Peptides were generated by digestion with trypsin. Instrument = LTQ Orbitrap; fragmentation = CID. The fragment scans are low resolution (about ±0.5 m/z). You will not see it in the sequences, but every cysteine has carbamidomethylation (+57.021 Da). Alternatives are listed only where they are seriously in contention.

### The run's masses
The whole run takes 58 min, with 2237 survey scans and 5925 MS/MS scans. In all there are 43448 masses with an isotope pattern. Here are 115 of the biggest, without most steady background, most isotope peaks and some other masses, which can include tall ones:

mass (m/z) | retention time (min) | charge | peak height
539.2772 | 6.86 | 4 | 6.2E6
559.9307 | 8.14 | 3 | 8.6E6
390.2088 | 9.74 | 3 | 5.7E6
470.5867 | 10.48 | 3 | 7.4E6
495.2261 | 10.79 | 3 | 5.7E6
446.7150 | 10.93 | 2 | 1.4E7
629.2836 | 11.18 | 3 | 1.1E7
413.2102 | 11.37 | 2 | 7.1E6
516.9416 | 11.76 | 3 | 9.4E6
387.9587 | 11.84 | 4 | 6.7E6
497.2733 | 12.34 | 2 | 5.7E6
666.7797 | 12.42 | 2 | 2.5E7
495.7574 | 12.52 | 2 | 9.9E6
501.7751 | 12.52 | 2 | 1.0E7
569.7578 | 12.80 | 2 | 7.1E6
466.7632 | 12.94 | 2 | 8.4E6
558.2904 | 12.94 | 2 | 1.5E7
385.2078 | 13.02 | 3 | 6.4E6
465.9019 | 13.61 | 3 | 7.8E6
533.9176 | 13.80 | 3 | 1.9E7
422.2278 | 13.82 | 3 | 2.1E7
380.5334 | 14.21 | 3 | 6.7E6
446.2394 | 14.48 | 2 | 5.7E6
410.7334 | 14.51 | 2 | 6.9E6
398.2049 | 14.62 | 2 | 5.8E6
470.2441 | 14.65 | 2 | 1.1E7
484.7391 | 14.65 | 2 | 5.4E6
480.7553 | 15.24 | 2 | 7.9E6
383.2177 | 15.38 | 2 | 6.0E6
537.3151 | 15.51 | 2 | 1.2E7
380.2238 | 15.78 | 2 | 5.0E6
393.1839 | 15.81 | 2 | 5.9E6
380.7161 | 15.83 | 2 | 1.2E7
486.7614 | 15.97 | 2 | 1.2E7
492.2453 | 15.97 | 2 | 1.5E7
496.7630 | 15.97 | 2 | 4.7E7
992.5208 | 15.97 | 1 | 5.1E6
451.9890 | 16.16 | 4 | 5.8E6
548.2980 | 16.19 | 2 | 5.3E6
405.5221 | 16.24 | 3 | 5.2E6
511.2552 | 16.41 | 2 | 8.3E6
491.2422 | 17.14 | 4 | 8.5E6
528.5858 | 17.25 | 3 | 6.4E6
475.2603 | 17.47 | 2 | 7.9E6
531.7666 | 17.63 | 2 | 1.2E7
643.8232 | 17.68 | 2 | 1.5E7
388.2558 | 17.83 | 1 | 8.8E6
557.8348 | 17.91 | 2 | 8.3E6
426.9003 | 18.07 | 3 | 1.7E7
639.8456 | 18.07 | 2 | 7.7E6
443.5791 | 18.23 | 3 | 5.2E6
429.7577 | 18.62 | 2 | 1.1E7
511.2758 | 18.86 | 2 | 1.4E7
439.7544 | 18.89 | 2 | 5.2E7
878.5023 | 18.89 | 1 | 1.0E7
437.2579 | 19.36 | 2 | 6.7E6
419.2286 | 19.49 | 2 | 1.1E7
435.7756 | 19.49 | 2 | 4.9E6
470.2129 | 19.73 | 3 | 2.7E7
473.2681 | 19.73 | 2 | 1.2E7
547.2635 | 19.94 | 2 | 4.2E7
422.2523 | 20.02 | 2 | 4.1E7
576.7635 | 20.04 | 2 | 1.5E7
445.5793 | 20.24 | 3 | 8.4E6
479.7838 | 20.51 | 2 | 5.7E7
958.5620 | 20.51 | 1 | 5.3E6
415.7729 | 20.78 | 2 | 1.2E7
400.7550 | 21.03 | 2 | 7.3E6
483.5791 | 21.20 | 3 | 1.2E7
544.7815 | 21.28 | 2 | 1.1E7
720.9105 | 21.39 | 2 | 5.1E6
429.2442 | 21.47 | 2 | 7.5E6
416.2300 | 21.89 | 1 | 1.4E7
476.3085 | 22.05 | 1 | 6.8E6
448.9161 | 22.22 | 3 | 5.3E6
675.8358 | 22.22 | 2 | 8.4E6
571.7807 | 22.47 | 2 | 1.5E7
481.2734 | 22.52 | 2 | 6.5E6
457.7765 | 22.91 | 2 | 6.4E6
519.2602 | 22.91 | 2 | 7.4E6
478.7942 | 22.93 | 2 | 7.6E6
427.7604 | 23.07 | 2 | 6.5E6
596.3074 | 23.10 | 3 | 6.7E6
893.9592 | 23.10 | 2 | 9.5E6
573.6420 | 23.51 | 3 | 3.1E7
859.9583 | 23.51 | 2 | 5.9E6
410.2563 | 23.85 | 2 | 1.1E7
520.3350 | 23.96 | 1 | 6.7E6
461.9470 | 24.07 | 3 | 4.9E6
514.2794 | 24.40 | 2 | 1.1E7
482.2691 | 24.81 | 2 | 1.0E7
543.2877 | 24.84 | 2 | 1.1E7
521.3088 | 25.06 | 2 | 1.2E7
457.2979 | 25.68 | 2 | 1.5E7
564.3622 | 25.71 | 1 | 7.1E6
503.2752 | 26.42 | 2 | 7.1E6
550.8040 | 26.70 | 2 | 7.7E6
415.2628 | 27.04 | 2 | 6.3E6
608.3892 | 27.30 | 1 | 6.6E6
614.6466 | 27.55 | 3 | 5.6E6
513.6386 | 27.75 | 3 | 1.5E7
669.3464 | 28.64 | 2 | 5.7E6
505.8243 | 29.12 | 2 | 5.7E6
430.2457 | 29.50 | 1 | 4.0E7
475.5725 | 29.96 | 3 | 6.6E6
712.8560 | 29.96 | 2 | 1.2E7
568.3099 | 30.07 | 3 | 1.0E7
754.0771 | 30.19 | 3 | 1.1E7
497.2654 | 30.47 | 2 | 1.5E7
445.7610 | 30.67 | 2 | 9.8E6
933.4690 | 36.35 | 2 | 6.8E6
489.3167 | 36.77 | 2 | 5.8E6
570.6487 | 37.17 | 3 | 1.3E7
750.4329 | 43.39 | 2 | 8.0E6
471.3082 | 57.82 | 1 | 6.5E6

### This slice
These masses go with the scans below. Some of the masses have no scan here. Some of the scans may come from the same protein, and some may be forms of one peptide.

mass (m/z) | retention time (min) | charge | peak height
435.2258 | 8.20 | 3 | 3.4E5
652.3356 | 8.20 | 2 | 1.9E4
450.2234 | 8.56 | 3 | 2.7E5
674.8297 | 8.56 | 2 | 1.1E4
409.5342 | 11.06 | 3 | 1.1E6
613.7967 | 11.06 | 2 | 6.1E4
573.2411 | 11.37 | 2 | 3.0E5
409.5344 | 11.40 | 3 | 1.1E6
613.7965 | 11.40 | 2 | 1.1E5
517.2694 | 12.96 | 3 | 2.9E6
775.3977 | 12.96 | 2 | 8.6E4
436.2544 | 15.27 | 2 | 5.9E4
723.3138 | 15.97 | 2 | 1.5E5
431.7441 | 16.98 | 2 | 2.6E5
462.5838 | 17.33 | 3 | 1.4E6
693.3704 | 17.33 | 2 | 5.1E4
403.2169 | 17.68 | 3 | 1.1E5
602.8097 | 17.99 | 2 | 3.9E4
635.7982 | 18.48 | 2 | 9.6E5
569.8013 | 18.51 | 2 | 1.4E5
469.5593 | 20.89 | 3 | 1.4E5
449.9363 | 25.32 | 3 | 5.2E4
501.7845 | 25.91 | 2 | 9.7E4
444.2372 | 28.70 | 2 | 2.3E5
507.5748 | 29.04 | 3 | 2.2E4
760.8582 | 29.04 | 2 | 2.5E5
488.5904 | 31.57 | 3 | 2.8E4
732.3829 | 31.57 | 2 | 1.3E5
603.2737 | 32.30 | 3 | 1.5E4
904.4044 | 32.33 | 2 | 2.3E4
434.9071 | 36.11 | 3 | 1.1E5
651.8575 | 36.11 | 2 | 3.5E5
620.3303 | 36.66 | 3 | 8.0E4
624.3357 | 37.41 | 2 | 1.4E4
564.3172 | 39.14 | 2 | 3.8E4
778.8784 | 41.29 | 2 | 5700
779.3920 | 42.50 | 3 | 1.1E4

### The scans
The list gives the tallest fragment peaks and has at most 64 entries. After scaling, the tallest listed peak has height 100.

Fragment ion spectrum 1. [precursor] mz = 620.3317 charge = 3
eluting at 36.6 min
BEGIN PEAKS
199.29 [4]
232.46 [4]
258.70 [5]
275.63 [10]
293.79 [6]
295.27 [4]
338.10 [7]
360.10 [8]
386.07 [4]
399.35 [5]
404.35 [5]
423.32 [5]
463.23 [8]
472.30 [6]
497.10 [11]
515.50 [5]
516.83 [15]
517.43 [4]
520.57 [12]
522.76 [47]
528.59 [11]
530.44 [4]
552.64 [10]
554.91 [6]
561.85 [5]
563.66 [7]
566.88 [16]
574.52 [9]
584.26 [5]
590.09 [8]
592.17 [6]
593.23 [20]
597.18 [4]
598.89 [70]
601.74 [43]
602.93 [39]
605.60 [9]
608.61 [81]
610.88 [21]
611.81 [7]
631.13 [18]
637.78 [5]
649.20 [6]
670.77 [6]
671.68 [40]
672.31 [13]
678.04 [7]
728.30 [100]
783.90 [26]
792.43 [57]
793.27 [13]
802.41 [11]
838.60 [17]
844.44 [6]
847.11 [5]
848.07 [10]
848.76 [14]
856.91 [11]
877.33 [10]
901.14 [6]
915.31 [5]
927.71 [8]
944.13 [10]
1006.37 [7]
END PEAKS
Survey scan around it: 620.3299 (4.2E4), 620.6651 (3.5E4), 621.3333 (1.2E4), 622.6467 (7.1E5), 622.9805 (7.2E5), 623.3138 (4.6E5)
Assigned peaks: 360.10: y3, 802.41: y7, 915.31: y8, 522.76: y9++, 671.68: y12++, 792.43: y14++, 856.91: y15++, 631.13: b5, 944.13: b8, 386.07: b3-H2O, 728.30: b6 or y13++
ID: M[Oxidation]QQLNPSEISEIIKGR
Conf.: secure

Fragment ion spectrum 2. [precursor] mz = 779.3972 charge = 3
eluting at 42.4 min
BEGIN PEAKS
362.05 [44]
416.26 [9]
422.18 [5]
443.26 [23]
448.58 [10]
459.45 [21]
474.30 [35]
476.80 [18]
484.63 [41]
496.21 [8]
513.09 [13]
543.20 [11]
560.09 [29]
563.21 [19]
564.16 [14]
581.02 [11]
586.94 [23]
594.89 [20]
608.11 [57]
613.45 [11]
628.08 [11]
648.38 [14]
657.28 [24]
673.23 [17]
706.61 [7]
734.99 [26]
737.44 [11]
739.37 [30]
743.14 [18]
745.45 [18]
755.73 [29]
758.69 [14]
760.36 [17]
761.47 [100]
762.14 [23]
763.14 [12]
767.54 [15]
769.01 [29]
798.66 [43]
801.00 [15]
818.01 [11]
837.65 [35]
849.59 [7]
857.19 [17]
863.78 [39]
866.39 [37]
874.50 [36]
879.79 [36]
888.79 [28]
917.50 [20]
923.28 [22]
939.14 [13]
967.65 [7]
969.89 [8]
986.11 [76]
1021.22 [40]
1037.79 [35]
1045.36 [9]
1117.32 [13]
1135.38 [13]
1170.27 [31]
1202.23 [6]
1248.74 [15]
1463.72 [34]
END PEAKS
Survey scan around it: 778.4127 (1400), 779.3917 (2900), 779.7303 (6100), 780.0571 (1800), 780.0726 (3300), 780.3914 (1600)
Assigned peaks: 586.94: y7, 1021.22: y11, 888.79: y19++, 560.09: b5, 657.28: b6, 1202.23: b12, 939.14: b19++, 967.65: b20++, 857.19: y10-NH3, 837.65: b16-H2O++, 866.39: b17-H2O++, 1117.32: y12-NH3 or a11
ID: M[Oxidation]LSIVPLM[Oxidation]NGGGLFETGAGGSAPK
Conf.: probable

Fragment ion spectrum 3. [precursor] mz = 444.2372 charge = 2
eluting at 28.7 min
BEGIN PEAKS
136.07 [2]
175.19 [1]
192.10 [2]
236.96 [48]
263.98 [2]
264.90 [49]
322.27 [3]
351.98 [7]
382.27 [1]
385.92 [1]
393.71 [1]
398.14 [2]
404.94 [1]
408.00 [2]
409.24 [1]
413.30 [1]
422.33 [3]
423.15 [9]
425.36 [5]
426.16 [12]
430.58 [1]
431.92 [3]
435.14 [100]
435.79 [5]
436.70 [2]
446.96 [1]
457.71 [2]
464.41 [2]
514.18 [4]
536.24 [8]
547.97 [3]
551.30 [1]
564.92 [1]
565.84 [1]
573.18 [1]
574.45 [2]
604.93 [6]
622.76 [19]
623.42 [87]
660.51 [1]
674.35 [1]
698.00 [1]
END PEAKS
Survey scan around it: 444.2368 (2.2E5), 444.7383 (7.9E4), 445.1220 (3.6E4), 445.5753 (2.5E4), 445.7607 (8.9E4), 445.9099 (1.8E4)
Assigned peaks: 322.27: y2, 423.15: y3, 536.24: y4, 623.42: y5, 264.90: b2, 351.98: b3, 236.96: a2, 435.14: p-H2O++, 136.07: imm. Y
ID: TYSLTFR
Conf.: secure

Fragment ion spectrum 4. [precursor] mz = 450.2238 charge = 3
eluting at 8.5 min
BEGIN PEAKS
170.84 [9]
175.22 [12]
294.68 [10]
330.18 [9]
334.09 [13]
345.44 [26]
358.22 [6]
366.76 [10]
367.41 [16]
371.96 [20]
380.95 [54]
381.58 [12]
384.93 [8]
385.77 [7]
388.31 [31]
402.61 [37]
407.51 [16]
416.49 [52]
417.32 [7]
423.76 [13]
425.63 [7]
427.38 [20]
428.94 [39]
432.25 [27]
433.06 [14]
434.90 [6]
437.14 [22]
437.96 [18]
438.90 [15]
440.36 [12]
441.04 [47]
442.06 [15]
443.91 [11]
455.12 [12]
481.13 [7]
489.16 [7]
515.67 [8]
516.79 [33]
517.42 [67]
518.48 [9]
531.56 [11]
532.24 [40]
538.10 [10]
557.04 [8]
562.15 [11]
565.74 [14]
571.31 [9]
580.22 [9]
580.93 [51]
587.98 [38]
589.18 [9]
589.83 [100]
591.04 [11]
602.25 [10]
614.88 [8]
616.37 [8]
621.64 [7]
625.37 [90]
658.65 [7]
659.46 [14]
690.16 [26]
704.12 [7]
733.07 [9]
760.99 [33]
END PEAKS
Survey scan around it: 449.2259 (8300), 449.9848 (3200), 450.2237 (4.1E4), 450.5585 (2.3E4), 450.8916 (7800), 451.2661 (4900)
Assigned peaks: 388.31: y3, 587.98: y5, 294.68: y5++, 330.18: y6++, 589.83: y10++, 625.37: y11++, 170.84: b2, 690.16: b6, 345.44: b6++, 760.99: b7, 380.95: b7++, 416.49: b8++, 481.13: b9++, 538.10: b10++, 516.79: y4 or y9-H2O++
ID: VAKEDM[Oxidation]AAENVR
Conf.: secure

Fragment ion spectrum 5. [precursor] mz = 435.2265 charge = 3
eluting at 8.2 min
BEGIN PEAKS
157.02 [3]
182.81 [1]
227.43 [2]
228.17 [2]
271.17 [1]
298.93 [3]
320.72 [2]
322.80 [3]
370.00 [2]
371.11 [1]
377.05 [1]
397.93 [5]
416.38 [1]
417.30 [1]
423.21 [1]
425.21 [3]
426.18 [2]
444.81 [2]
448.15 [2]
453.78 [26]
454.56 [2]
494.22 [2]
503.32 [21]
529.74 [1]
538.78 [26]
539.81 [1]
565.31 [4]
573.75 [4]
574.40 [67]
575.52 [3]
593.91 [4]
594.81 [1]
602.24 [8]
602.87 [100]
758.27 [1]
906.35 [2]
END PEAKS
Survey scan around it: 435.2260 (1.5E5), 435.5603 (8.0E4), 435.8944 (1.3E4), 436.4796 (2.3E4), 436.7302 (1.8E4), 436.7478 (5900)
Assigned peaks: 448.15: y4, 425.21: y8++, 906.35: y9, 453.78: y9++, 503.32: y10++, 538.78: y11++, 574.40: y12++, 602.87: y13++, 444.81: y9-H2O++, 494.22: y10-H2O++, 593.91: y13-H2O++
ID: VGAAVGTGKDTGDR
Conf.: secure

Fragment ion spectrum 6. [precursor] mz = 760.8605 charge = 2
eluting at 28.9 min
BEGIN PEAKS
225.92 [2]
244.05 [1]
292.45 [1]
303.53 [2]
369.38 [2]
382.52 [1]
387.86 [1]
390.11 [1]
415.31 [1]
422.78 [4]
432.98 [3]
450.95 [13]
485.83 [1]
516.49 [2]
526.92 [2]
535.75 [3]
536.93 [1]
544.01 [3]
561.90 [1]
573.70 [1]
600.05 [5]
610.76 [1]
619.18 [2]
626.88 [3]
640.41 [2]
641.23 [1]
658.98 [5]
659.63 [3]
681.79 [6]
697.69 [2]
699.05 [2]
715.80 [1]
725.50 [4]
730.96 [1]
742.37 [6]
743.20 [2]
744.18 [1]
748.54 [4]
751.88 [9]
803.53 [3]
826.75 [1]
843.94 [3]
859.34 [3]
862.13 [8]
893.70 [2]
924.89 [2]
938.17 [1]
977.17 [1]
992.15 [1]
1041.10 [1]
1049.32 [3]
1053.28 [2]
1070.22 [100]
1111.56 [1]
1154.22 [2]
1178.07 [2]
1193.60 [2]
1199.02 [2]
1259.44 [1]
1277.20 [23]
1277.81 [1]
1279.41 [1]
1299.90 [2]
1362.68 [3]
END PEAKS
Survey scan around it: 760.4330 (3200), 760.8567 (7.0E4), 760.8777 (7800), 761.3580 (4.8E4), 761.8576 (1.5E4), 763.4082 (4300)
Assigned peaks: 544.01: y5, 658.98: y6, 859.34: y8, 1070.22: y10, 535.75: y10++, 600.05: y11++, 681.79: y12++, 450.95: b4, 862.13: b8, 1277.20: b12, 225.92: y2-H2O, 432.98: b4-H2O, 422.78: a4, 751.88: p-H2O++
ID: ASYEPNSIDGGWPK
Conf.: secure

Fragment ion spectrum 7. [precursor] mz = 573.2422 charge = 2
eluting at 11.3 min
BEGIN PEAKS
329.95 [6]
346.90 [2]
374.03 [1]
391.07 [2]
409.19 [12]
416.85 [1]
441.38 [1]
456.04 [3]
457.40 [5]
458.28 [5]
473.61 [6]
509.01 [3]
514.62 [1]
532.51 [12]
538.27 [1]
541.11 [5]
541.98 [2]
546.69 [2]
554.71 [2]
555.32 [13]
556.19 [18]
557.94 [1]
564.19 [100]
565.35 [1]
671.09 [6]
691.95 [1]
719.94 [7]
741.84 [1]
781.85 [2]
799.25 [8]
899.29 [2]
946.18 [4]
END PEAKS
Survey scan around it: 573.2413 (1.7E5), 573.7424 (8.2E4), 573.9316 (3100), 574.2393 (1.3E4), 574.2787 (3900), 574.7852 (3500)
Assigned peaks: 409.19: y3, 556.19: y4, 671.09: y5, 799.25: y6, 946.18: y7, 473.61: y7++, 509.01: y8++, 346.90: b3, 329.95: b3-NH3, 564.19: p-H2O++
ID: QAM[Oxidation]QDFSM[Oxidation]R
Conf.: secure

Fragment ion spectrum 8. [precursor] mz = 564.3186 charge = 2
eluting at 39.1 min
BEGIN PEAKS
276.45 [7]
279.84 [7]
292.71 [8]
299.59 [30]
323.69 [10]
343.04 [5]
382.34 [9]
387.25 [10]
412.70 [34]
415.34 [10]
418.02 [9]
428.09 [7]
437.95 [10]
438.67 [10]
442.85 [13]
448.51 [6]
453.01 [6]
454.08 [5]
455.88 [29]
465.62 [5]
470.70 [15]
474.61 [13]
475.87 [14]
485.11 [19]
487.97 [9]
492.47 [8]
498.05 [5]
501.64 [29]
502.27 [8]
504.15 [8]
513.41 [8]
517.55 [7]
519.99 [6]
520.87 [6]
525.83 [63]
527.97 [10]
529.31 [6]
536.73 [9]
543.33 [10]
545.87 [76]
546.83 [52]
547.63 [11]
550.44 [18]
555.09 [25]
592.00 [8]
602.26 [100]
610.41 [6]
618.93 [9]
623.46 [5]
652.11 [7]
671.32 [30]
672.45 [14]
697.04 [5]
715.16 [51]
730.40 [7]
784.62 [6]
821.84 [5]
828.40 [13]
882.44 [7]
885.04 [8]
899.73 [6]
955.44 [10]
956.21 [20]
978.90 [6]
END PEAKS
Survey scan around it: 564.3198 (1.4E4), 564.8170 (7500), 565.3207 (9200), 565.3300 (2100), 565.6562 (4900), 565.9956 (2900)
Assigned peaks: 602.26: y5, 715.16: y6, 828.40: y7, 555.09: p-H2O++
ID: DALILPCLGR
Conf.: uncertain

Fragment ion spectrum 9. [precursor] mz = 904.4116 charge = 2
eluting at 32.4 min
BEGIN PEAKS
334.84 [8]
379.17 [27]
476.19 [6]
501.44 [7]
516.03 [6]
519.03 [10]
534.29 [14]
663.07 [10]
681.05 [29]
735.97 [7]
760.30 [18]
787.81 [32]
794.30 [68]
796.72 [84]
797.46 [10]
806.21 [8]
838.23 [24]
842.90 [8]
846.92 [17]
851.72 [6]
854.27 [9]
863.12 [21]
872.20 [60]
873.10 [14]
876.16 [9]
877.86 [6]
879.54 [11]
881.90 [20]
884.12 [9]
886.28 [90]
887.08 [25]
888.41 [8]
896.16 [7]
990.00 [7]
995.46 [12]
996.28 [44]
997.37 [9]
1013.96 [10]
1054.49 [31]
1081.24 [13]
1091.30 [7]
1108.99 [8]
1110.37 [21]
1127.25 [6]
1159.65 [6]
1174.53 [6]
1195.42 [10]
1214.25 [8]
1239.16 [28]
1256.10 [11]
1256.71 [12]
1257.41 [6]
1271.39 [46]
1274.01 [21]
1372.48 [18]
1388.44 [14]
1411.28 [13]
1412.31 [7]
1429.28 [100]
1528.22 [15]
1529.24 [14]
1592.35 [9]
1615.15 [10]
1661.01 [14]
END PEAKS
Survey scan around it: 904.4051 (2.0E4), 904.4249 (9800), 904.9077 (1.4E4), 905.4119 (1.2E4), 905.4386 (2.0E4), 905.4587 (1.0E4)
Assigned peaks: 534.29: y5, 681.05: y6, 794.30: y7, 1054.49: y9, 1214.25: y10, 1271.39: y11, 1372.48: y12, 1429.28: y13, 796.72: y14++, 379.17: b3, 1127.25: b10, 1388.44: b12, 516.03: y5-H2O, 787.81: y14-H2O++, 519.03: b5-H2O, 735.97: b7-H2O, 884.12: b8-NH3, 996.28: b9-H2O, 1110.37: b10-NH3, 1257.41: b11-NH3
ID: NTYGTGCFLLM[Oxidation]NTGDK
Conf.: secure

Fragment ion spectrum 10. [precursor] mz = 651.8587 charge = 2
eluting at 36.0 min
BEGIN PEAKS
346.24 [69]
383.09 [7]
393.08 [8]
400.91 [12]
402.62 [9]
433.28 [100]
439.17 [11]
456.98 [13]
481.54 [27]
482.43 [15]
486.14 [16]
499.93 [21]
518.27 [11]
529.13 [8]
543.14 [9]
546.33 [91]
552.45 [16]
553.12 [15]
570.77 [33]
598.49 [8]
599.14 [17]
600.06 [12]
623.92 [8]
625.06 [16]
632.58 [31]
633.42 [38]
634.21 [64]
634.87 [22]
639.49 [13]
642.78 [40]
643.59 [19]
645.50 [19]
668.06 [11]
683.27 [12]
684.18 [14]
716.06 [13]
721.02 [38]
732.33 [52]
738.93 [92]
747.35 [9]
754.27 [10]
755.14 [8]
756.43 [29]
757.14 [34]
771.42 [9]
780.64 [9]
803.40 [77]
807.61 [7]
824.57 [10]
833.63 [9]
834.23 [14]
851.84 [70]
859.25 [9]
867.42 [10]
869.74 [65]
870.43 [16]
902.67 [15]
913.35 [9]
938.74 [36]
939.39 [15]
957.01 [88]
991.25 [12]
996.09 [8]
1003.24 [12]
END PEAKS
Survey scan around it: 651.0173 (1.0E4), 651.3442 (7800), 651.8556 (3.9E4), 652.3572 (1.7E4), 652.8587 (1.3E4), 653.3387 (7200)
Assigned peaks: 346.24: y3, 433.28: y4, 546.33: y5, 645.50: y6, 732.33: y7, 803.40: y8, 902.67: y9, 870.43: b9, 529.13: y5-NH3, 393.08: y8-H2O++, 383.09: b4-H2O, 642.78: p-H2O++
ID: ADLTVASVLSGNR
Conf.: secure

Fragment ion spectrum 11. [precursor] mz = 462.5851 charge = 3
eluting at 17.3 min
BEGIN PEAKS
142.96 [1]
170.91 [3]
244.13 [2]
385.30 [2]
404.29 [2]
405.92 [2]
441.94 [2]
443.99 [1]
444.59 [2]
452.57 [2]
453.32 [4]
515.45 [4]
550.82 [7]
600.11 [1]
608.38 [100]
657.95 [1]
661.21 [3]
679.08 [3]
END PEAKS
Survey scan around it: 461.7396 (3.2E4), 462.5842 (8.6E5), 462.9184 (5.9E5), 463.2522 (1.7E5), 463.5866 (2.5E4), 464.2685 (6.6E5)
Assigned peaks: 441.94: y8++, 515.45: y9++, 550.82: y10++, 608.38: y11++, 170.91: b2
ID: AVDAM[Oxidation]IPVGRGQR
Conf.: secure

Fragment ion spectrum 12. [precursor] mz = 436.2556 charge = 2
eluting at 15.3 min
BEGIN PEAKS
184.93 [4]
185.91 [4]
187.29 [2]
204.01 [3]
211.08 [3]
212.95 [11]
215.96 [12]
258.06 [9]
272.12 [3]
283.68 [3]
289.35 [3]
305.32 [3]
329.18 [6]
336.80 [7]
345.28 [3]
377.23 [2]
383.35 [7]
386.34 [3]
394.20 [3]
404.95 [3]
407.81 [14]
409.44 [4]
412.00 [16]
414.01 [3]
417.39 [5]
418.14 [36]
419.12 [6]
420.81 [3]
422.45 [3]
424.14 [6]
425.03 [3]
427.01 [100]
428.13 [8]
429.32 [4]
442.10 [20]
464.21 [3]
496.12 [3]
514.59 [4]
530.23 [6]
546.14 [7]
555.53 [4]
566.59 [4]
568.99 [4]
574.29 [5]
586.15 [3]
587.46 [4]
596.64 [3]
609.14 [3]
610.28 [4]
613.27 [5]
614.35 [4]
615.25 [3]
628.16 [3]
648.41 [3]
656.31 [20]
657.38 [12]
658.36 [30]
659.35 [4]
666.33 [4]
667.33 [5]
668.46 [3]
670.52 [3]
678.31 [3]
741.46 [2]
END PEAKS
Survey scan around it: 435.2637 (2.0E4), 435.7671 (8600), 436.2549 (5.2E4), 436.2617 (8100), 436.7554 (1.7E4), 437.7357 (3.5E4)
Assigned peaks: 442.10: y4, 656.31: y6, 215.96: b2, 412.00: b4-H2O, 427.01: p-H2O++
ID: NTTIPVAR
Conf.: outside chance

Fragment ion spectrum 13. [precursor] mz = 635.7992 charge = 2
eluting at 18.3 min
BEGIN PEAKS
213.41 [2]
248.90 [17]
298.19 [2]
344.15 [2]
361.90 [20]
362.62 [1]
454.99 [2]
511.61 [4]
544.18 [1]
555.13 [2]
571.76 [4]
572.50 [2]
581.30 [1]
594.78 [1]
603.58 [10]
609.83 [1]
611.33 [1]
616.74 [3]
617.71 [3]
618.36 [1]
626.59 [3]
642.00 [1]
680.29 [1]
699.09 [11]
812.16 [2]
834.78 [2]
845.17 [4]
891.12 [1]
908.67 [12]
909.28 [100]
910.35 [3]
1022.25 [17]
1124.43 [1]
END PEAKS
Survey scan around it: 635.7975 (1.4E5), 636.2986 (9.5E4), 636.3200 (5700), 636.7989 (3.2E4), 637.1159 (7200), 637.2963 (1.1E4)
Assigned peaks: 555.13: y4, 699.09: y6, 812.16: y7, 909.28: y8, 1022.25: y9, 511.61: y9++, 248.90: b2, 361.90: b3, 626.59: p-H2O++, 910.35: y8 isotope
ID: TM[Oxidation]IPLGSCTM[Oxidation]K
Conf.: secure

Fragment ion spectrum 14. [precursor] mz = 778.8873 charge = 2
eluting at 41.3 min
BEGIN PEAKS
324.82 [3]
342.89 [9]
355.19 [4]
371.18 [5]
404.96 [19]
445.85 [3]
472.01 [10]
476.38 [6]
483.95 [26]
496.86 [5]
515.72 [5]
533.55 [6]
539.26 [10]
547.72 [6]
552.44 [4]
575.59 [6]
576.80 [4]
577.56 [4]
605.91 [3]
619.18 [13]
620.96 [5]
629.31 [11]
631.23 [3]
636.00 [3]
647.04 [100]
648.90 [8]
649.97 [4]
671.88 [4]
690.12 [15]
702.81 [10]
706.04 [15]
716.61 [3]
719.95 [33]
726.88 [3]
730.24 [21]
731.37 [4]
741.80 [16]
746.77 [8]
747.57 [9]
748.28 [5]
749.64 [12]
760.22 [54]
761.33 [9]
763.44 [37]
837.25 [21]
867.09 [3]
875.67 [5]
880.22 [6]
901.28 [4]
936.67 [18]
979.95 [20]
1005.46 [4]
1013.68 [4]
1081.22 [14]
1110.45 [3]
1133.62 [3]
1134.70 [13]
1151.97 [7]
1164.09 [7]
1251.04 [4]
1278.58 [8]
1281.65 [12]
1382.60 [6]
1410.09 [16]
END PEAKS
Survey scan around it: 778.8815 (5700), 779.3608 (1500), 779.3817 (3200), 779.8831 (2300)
Assigned peaks: 404.96: y3, 690.12: y6, 837.25: y7, 1278.58: y11, 620.96: b5, 719.95: b6, 867.09: b7, 1081.22: b9
ID: DYNDLVFLTAEEK
Conf.: favoured

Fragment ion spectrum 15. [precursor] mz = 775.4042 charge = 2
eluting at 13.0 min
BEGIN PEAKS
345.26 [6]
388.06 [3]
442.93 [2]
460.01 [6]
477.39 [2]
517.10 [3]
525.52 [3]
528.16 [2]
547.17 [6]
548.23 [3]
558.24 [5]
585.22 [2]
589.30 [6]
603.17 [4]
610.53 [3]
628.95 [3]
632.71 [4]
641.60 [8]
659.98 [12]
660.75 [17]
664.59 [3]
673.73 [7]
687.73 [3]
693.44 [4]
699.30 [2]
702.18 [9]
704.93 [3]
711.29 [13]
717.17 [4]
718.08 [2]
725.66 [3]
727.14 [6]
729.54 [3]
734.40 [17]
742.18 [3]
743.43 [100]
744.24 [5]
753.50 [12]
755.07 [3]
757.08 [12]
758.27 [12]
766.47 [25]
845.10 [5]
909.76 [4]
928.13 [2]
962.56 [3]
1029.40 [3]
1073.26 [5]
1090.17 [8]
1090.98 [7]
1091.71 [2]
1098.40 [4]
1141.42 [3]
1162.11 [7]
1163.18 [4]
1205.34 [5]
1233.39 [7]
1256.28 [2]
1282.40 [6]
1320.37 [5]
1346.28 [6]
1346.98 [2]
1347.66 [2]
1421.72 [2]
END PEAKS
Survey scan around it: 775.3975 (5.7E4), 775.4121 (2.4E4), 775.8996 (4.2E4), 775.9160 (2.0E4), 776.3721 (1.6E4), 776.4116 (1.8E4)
Assigned peaks: 388.06: y4, 558.24: y6, 1090.17: y10, 603.17: y11++, 1320.37: y12, 660.75: y12++, 460.01: b4, 717.17: b6, 845.10: b7, 1233.39: b11, 702.18: b13++, 442.93: b4-NH3, 766.47: p-H2O++, 718.08: b6 isotope, 1090.98: y10 isotope
ID: TKDDQEKM[Oxidation]GIALGK
Conf.: secure

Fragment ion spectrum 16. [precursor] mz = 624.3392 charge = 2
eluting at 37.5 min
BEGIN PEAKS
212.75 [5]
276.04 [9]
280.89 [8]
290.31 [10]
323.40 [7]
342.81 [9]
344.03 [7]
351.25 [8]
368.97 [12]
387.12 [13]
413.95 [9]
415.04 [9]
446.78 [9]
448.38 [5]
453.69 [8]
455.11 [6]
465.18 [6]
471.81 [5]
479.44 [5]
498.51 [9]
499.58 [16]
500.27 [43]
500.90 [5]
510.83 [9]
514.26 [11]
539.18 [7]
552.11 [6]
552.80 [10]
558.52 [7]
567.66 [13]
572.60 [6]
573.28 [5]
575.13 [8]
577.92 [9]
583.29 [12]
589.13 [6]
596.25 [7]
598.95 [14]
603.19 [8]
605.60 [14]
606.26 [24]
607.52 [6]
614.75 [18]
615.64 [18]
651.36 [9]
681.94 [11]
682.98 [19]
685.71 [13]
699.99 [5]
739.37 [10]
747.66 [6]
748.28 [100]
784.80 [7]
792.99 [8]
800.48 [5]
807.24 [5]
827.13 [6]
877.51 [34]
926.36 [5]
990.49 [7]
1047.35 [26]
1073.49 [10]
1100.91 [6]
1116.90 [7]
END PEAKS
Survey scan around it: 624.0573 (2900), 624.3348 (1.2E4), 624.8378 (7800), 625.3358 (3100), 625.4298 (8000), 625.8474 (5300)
Assigned peaks: 290.31: y2, 651.36: y5, 748.28: y6, 877.51: y7, 990.49: y8, 1047.35: y9, 500.27: b5, 1073.49: b10, 615.64: p-H2O++
ID: LSGLEPFTIDR
Conf.: secure

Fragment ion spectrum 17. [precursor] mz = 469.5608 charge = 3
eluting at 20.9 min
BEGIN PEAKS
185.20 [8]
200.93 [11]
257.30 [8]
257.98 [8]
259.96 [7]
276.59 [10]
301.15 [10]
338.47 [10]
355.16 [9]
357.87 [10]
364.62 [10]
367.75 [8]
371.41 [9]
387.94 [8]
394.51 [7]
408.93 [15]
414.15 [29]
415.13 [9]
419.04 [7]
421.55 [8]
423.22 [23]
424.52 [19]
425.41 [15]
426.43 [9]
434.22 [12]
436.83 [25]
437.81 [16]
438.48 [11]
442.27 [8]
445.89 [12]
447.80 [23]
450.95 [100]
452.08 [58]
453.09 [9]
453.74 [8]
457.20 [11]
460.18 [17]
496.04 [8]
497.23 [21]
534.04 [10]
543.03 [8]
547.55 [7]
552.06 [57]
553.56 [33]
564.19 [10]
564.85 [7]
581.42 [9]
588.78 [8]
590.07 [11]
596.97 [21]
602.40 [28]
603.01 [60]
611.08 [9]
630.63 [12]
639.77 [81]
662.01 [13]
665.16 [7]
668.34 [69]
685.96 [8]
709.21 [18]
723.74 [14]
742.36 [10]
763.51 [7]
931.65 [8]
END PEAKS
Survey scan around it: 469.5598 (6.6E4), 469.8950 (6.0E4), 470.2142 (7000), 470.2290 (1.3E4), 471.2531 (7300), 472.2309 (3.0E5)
Assigned peaks: 552.06: y4, 276.59: y4++, 665.16: y5, 497.23: y8++, 553.56: y9++, 611.08: y10++, 639.77: y11++, 668.34: y12++, 301.15: b4, 414.15: b5, 742.36: b8, 534.04: y4-H2O or b11-H2O++, 543.03: b6 or b11++, 415.13: b5 isotope
ID: AGGDIEKAIDDM[Oxidation]R
Conf.: secure

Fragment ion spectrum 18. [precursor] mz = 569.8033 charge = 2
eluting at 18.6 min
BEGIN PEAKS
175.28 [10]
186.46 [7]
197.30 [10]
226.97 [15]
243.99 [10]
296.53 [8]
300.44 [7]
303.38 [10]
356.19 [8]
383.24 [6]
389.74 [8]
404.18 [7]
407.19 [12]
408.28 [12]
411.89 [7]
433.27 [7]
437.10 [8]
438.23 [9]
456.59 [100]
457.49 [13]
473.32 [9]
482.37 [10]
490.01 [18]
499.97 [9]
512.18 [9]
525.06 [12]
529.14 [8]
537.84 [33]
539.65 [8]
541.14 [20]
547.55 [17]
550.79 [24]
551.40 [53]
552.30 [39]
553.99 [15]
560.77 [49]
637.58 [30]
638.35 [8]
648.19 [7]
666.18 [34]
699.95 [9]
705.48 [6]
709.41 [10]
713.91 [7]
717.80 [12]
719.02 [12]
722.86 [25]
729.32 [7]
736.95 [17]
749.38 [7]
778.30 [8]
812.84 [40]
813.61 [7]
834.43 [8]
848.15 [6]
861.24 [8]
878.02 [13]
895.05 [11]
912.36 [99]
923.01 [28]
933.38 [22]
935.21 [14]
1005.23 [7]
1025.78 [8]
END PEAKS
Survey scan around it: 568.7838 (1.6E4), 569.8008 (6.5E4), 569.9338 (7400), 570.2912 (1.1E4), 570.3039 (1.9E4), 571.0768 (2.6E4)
Assigned peaks: 537.84: y5, 666.18: y6, 407.19: y7++, 912.36: y8, 456.59: y8++, 226.97: b2, 473.32: b4, 935.21: b8, 243.99: y3-NH3, 648.19: y6-H2O, 861.24: b7-NH3, 560.77: p-H2O++
ID: LIVM[Oxidation]QYNGGK
Conf.: secure

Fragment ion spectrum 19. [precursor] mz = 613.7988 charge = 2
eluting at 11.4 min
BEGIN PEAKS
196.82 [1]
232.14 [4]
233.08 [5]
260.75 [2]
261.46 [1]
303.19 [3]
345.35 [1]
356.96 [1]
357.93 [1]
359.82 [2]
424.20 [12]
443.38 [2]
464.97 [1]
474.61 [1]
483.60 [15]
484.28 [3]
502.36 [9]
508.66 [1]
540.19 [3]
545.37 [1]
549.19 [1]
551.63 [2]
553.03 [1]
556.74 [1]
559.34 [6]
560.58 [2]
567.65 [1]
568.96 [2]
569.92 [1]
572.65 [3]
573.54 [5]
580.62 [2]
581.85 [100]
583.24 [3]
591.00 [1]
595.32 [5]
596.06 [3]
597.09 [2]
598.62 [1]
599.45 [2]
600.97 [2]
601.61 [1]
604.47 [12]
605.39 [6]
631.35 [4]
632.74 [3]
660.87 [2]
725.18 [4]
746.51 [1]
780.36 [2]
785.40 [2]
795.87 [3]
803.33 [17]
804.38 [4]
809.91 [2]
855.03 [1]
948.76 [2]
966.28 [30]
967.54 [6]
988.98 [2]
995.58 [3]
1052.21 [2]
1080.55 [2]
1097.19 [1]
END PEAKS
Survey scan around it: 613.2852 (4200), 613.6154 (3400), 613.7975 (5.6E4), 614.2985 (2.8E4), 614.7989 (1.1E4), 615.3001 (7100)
Assigned peaks: 232.14: y2, 303.19: y3, 502.36: y5, 631.35: y6, 803.33: y8, 966.28: y9, 483.60: y9++, 540.19: y10++, 424.20: b3, 596.06: b5, 725.18: b6, 995.58: b9, 233.08: a2, 967.54: a9, 604.47: p-H2O++, 804.38: y8 isotope
ID: M[Oxidation]IYGDEAKAGR
Conf.: secure

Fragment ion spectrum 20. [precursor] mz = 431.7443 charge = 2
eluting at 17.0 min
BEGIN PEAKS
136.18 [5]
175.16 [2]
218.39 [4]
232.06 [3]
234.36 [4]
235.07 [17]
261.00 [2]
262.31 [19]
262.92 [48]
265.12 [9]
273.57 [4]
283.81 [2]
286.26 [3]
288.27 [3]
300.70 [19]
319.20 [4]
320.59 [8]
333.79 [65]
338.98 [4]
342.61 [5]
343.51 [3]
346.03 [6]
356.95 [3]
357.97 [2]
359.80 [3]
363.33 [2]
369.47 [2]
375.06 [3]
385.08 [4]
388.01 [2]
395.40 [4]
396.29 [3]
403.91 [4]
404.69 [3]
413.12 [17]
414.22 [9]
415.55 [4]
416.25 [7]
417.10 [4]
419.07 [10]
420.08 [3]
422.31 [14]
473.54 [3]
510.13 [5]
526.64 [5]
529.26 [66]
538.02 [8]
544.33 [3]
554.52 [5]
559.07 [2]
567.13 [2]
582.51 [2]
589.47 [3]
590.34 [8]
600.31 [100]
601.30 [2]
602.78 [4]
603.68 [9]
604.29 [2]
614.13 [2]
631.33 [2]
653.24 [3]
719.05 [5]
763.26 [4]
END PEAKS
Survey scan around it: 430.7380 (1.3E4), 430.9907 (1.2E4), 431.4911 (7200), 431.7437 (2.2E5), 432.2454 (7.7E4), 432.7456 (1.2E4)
Assigned peaks: 175.16: y1, 232.06: y2, 319.20: y3, 529.26: y5, 265.12: y5++, 600.31: y6, 300.70: y6++, 763.26: y7, 262.92: b2, 333.79: b3, 544.33: b5, 631.33: b6, 413.12: b4-H2O, 235.07: a2, 601.30: y6 isotope
ID: VYAPISGR
Conf.: probable

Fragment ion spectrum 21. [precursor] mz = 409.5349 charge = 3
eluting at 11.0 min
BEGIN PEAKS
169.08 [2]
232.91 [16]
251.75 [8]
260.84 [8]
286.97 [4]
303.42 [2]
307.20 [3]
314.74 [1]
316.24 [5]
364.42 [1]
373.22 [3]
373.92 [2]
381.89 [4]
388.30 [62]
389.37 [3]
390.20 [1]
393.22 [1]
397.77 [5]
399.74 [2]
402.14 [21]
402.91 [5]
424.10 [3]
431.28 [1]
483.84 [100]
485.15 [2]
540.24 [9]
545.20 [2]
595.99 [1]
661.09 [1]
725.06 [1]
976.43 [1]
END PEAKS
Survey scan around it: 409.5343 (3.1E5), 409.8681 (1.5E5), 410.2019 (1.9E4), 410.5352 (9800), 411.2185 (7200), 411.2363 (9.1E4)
Same neutral mass as scan 19, at another charge and at about the same time. The peaks in common include that scan's b3, b5, b6, y9++ and y10++.
Assigned peaks: 251.75: y5++, 316.24: y6++, 402.14: y8++, 483.84: y9++, 540.24: y10++, 260.84: b2, 424.10: b3, 595.99: b5, 725.06: b6, 307.20: y6-H2O++, 232.91: a2
ID: M[Oxidation]IYGDEAKAGR
Conf.: secure

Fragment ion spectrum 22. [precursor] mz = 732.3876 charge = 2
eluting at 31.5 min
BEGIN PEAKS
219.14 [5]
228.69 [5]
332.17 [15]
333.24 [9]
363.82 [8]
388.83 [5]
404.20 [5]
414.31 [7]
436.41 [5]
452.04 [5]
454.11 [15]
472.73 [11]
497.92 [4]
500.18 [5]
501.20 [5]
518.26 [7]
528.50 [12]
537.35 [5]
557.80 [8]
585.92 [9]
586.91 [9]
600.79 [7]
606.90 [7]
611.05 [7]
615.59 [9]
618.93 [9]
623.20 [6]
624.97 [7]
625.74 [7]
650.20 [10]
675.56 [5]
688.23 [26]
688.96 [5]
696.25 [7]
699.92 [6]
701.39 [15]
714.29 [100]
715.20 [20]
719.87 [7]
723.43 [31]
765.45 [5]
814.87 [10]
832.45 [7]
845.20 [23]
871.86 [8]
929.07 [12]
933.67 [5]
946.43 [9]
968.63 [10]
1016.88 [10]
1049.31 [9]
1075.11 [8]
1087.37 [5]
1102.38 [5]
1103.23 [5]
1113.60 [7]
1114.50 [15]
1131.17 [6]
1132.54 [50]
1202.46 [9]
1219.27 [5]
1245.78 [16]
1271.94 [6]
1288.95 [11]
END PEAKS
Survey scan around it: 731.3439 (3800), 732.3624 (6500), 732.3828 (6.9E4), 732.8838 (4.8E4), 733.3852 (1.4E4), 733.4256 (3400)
Assigned peaks: 404.20: y4, 845.20: y8, 946.43: y9, 1132.54: y11, 1245.78: y12, 219.14: b2, 332.17: b3, 518.26: b5, 1202.46: b12, 557.80: y11-H2O++, 714.29: b7-H2O, 1113.60: b11-H2O, 1114.50: b11-NH3 or y11-H2O, 723.43: p-H2O++, 715.20: b7-H2O isotope
ID: M[Oxidation]AIGETITNIAASR
Conf.: secure

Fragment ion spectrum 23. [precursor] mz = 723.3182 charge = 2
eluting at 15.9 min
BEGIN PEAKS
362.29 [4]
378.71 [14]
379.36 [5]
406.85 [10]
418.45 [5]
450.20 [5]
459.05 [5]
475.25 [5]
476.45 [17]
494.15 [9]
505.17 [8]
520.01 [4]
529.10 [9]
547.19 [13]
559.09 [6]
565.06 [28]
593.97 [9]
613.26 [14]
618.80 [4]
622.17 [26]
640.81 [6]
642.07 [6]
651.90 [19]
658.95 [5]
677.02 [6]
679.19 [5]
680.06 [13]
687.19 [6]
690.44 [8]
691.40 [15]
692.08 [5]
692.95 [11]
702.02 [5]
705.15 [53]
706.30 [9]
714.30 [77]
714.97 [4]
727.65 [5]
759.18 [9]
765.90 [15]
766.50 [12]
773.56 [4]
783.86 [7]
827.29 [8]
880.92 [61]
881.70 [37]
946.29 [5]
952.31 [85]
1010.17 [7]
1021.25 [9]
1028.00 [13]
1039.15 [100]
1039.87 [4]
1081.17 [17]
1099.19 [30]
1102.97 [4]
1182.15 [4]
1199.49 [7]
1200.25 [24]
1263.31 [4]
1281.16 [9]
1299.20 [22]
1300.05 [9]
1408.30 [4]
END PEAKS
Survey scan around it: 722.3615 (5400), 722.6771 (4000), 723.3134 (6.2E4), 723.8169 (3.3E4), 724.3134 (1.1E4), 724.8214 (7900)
Assigned peaks: 505.17: y5, 880.92: y8, 565.06: b6, 680.06: b7, 827.29: b8, 1028.00: b10, 1099.19: b11, 1200.25: b12, 1299.20: b13, 547.19: b6-H2O, 1010.17: b10-H2O, 1081.17: b11-H2O, 1182.15: b12-H2O, 450.20: a5, 714.30: p-H2O++, 1300.05: b13 isotope
ID: DAGFSSDM[Oxidation]NSATVK
Conf.: secure

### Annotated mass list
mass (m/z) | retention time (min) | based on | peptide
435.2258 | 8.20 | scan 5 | VGAAVGTGKDTGDR
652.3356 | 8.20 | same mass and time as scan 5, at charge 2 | VGAAVGTGKDTGDR
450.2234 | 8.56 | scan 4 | VAKEDM[Oxidation]AAENVR
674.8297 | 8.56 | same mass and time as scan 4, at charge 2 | VAKEDM[Oxidation]AAENVR
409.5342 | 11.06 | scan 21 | M[Oxidation]IYGDEAKAGR
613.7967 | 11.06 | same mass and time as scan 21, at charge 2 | M[Oxidation]IYGDEAKAGR
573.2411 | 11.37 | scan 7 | QAM[Oxidation]QDFSM[Oxidation]R
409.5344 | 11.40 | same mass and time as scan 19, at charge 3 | M[Oxidation]IYGDEAKAGR
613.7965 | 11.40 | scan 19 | M[Oxidation]IYGDEAKAGR
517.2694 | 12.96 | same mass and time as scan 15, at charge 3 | TKDDQEKM[Oxidation]GIALGK
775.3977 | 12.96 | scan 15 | TKDDQEKM[Oxidation]GIALGK
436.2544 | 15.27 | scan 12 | NTTIPVAR (only a guess)
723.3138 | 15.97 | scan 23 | DAGFSSDM[Oxidation]NSATVK
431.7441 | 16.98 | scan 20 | VYAPISGR
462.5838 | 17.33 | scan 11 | AVDAM[Oxidation]IPVGRGQR
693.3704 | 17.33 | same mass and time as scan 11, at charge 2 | AVDAM[Oxidation]IPVGRGQR
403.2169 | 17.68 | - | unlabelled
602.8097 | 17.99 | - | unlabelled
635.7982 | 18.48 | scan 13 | TM[Oxidation]IPLGSCTM[Oxidation]K
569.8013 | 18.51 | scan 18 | LIVM[Oxidation]QYNGGK
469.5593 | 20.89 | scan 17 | AGGDIEKAIDDM[Oxidation]R
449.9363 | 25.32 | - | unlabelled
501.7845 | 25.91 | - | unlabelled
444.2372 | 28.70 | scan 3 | TYSLTFR
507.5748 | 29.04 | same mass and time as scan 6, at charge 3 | ASYEPNSIDGGWPK
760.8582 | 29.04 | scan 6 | ASYEPNSIDGGWPK
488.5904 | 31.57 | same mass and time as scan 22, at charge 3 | M[Oxidation]AIGETITNIAASR
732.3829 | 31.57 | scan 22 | M[Oxidation]AIGETITNIAASR
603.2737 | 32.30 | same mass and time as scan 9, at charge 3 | NTYGTGCFLLM[Oxidation]NTGDK
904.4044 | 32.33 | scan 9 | NTYGTGCFLLM[Oxidation]NTGDK
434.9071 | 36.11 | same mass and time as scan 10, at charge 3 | ADLTVASVLSGNR
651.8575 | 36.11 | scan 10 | ADLTVASVLSGNR
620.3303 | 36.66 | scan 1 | M[Oxidation]QQLNPSEISEIIKGR
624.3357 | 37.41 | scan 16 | LSGLEPFTIDR
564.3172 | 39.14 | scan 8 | DALILPCLGR (only a guess)
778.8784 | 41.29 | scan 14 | DYNDLVFLTAEEK (uncertain)
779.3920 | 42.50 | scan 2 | M[Oxidation]LSIVPLM[Oxidation]NGGGLFETGAGGSAPK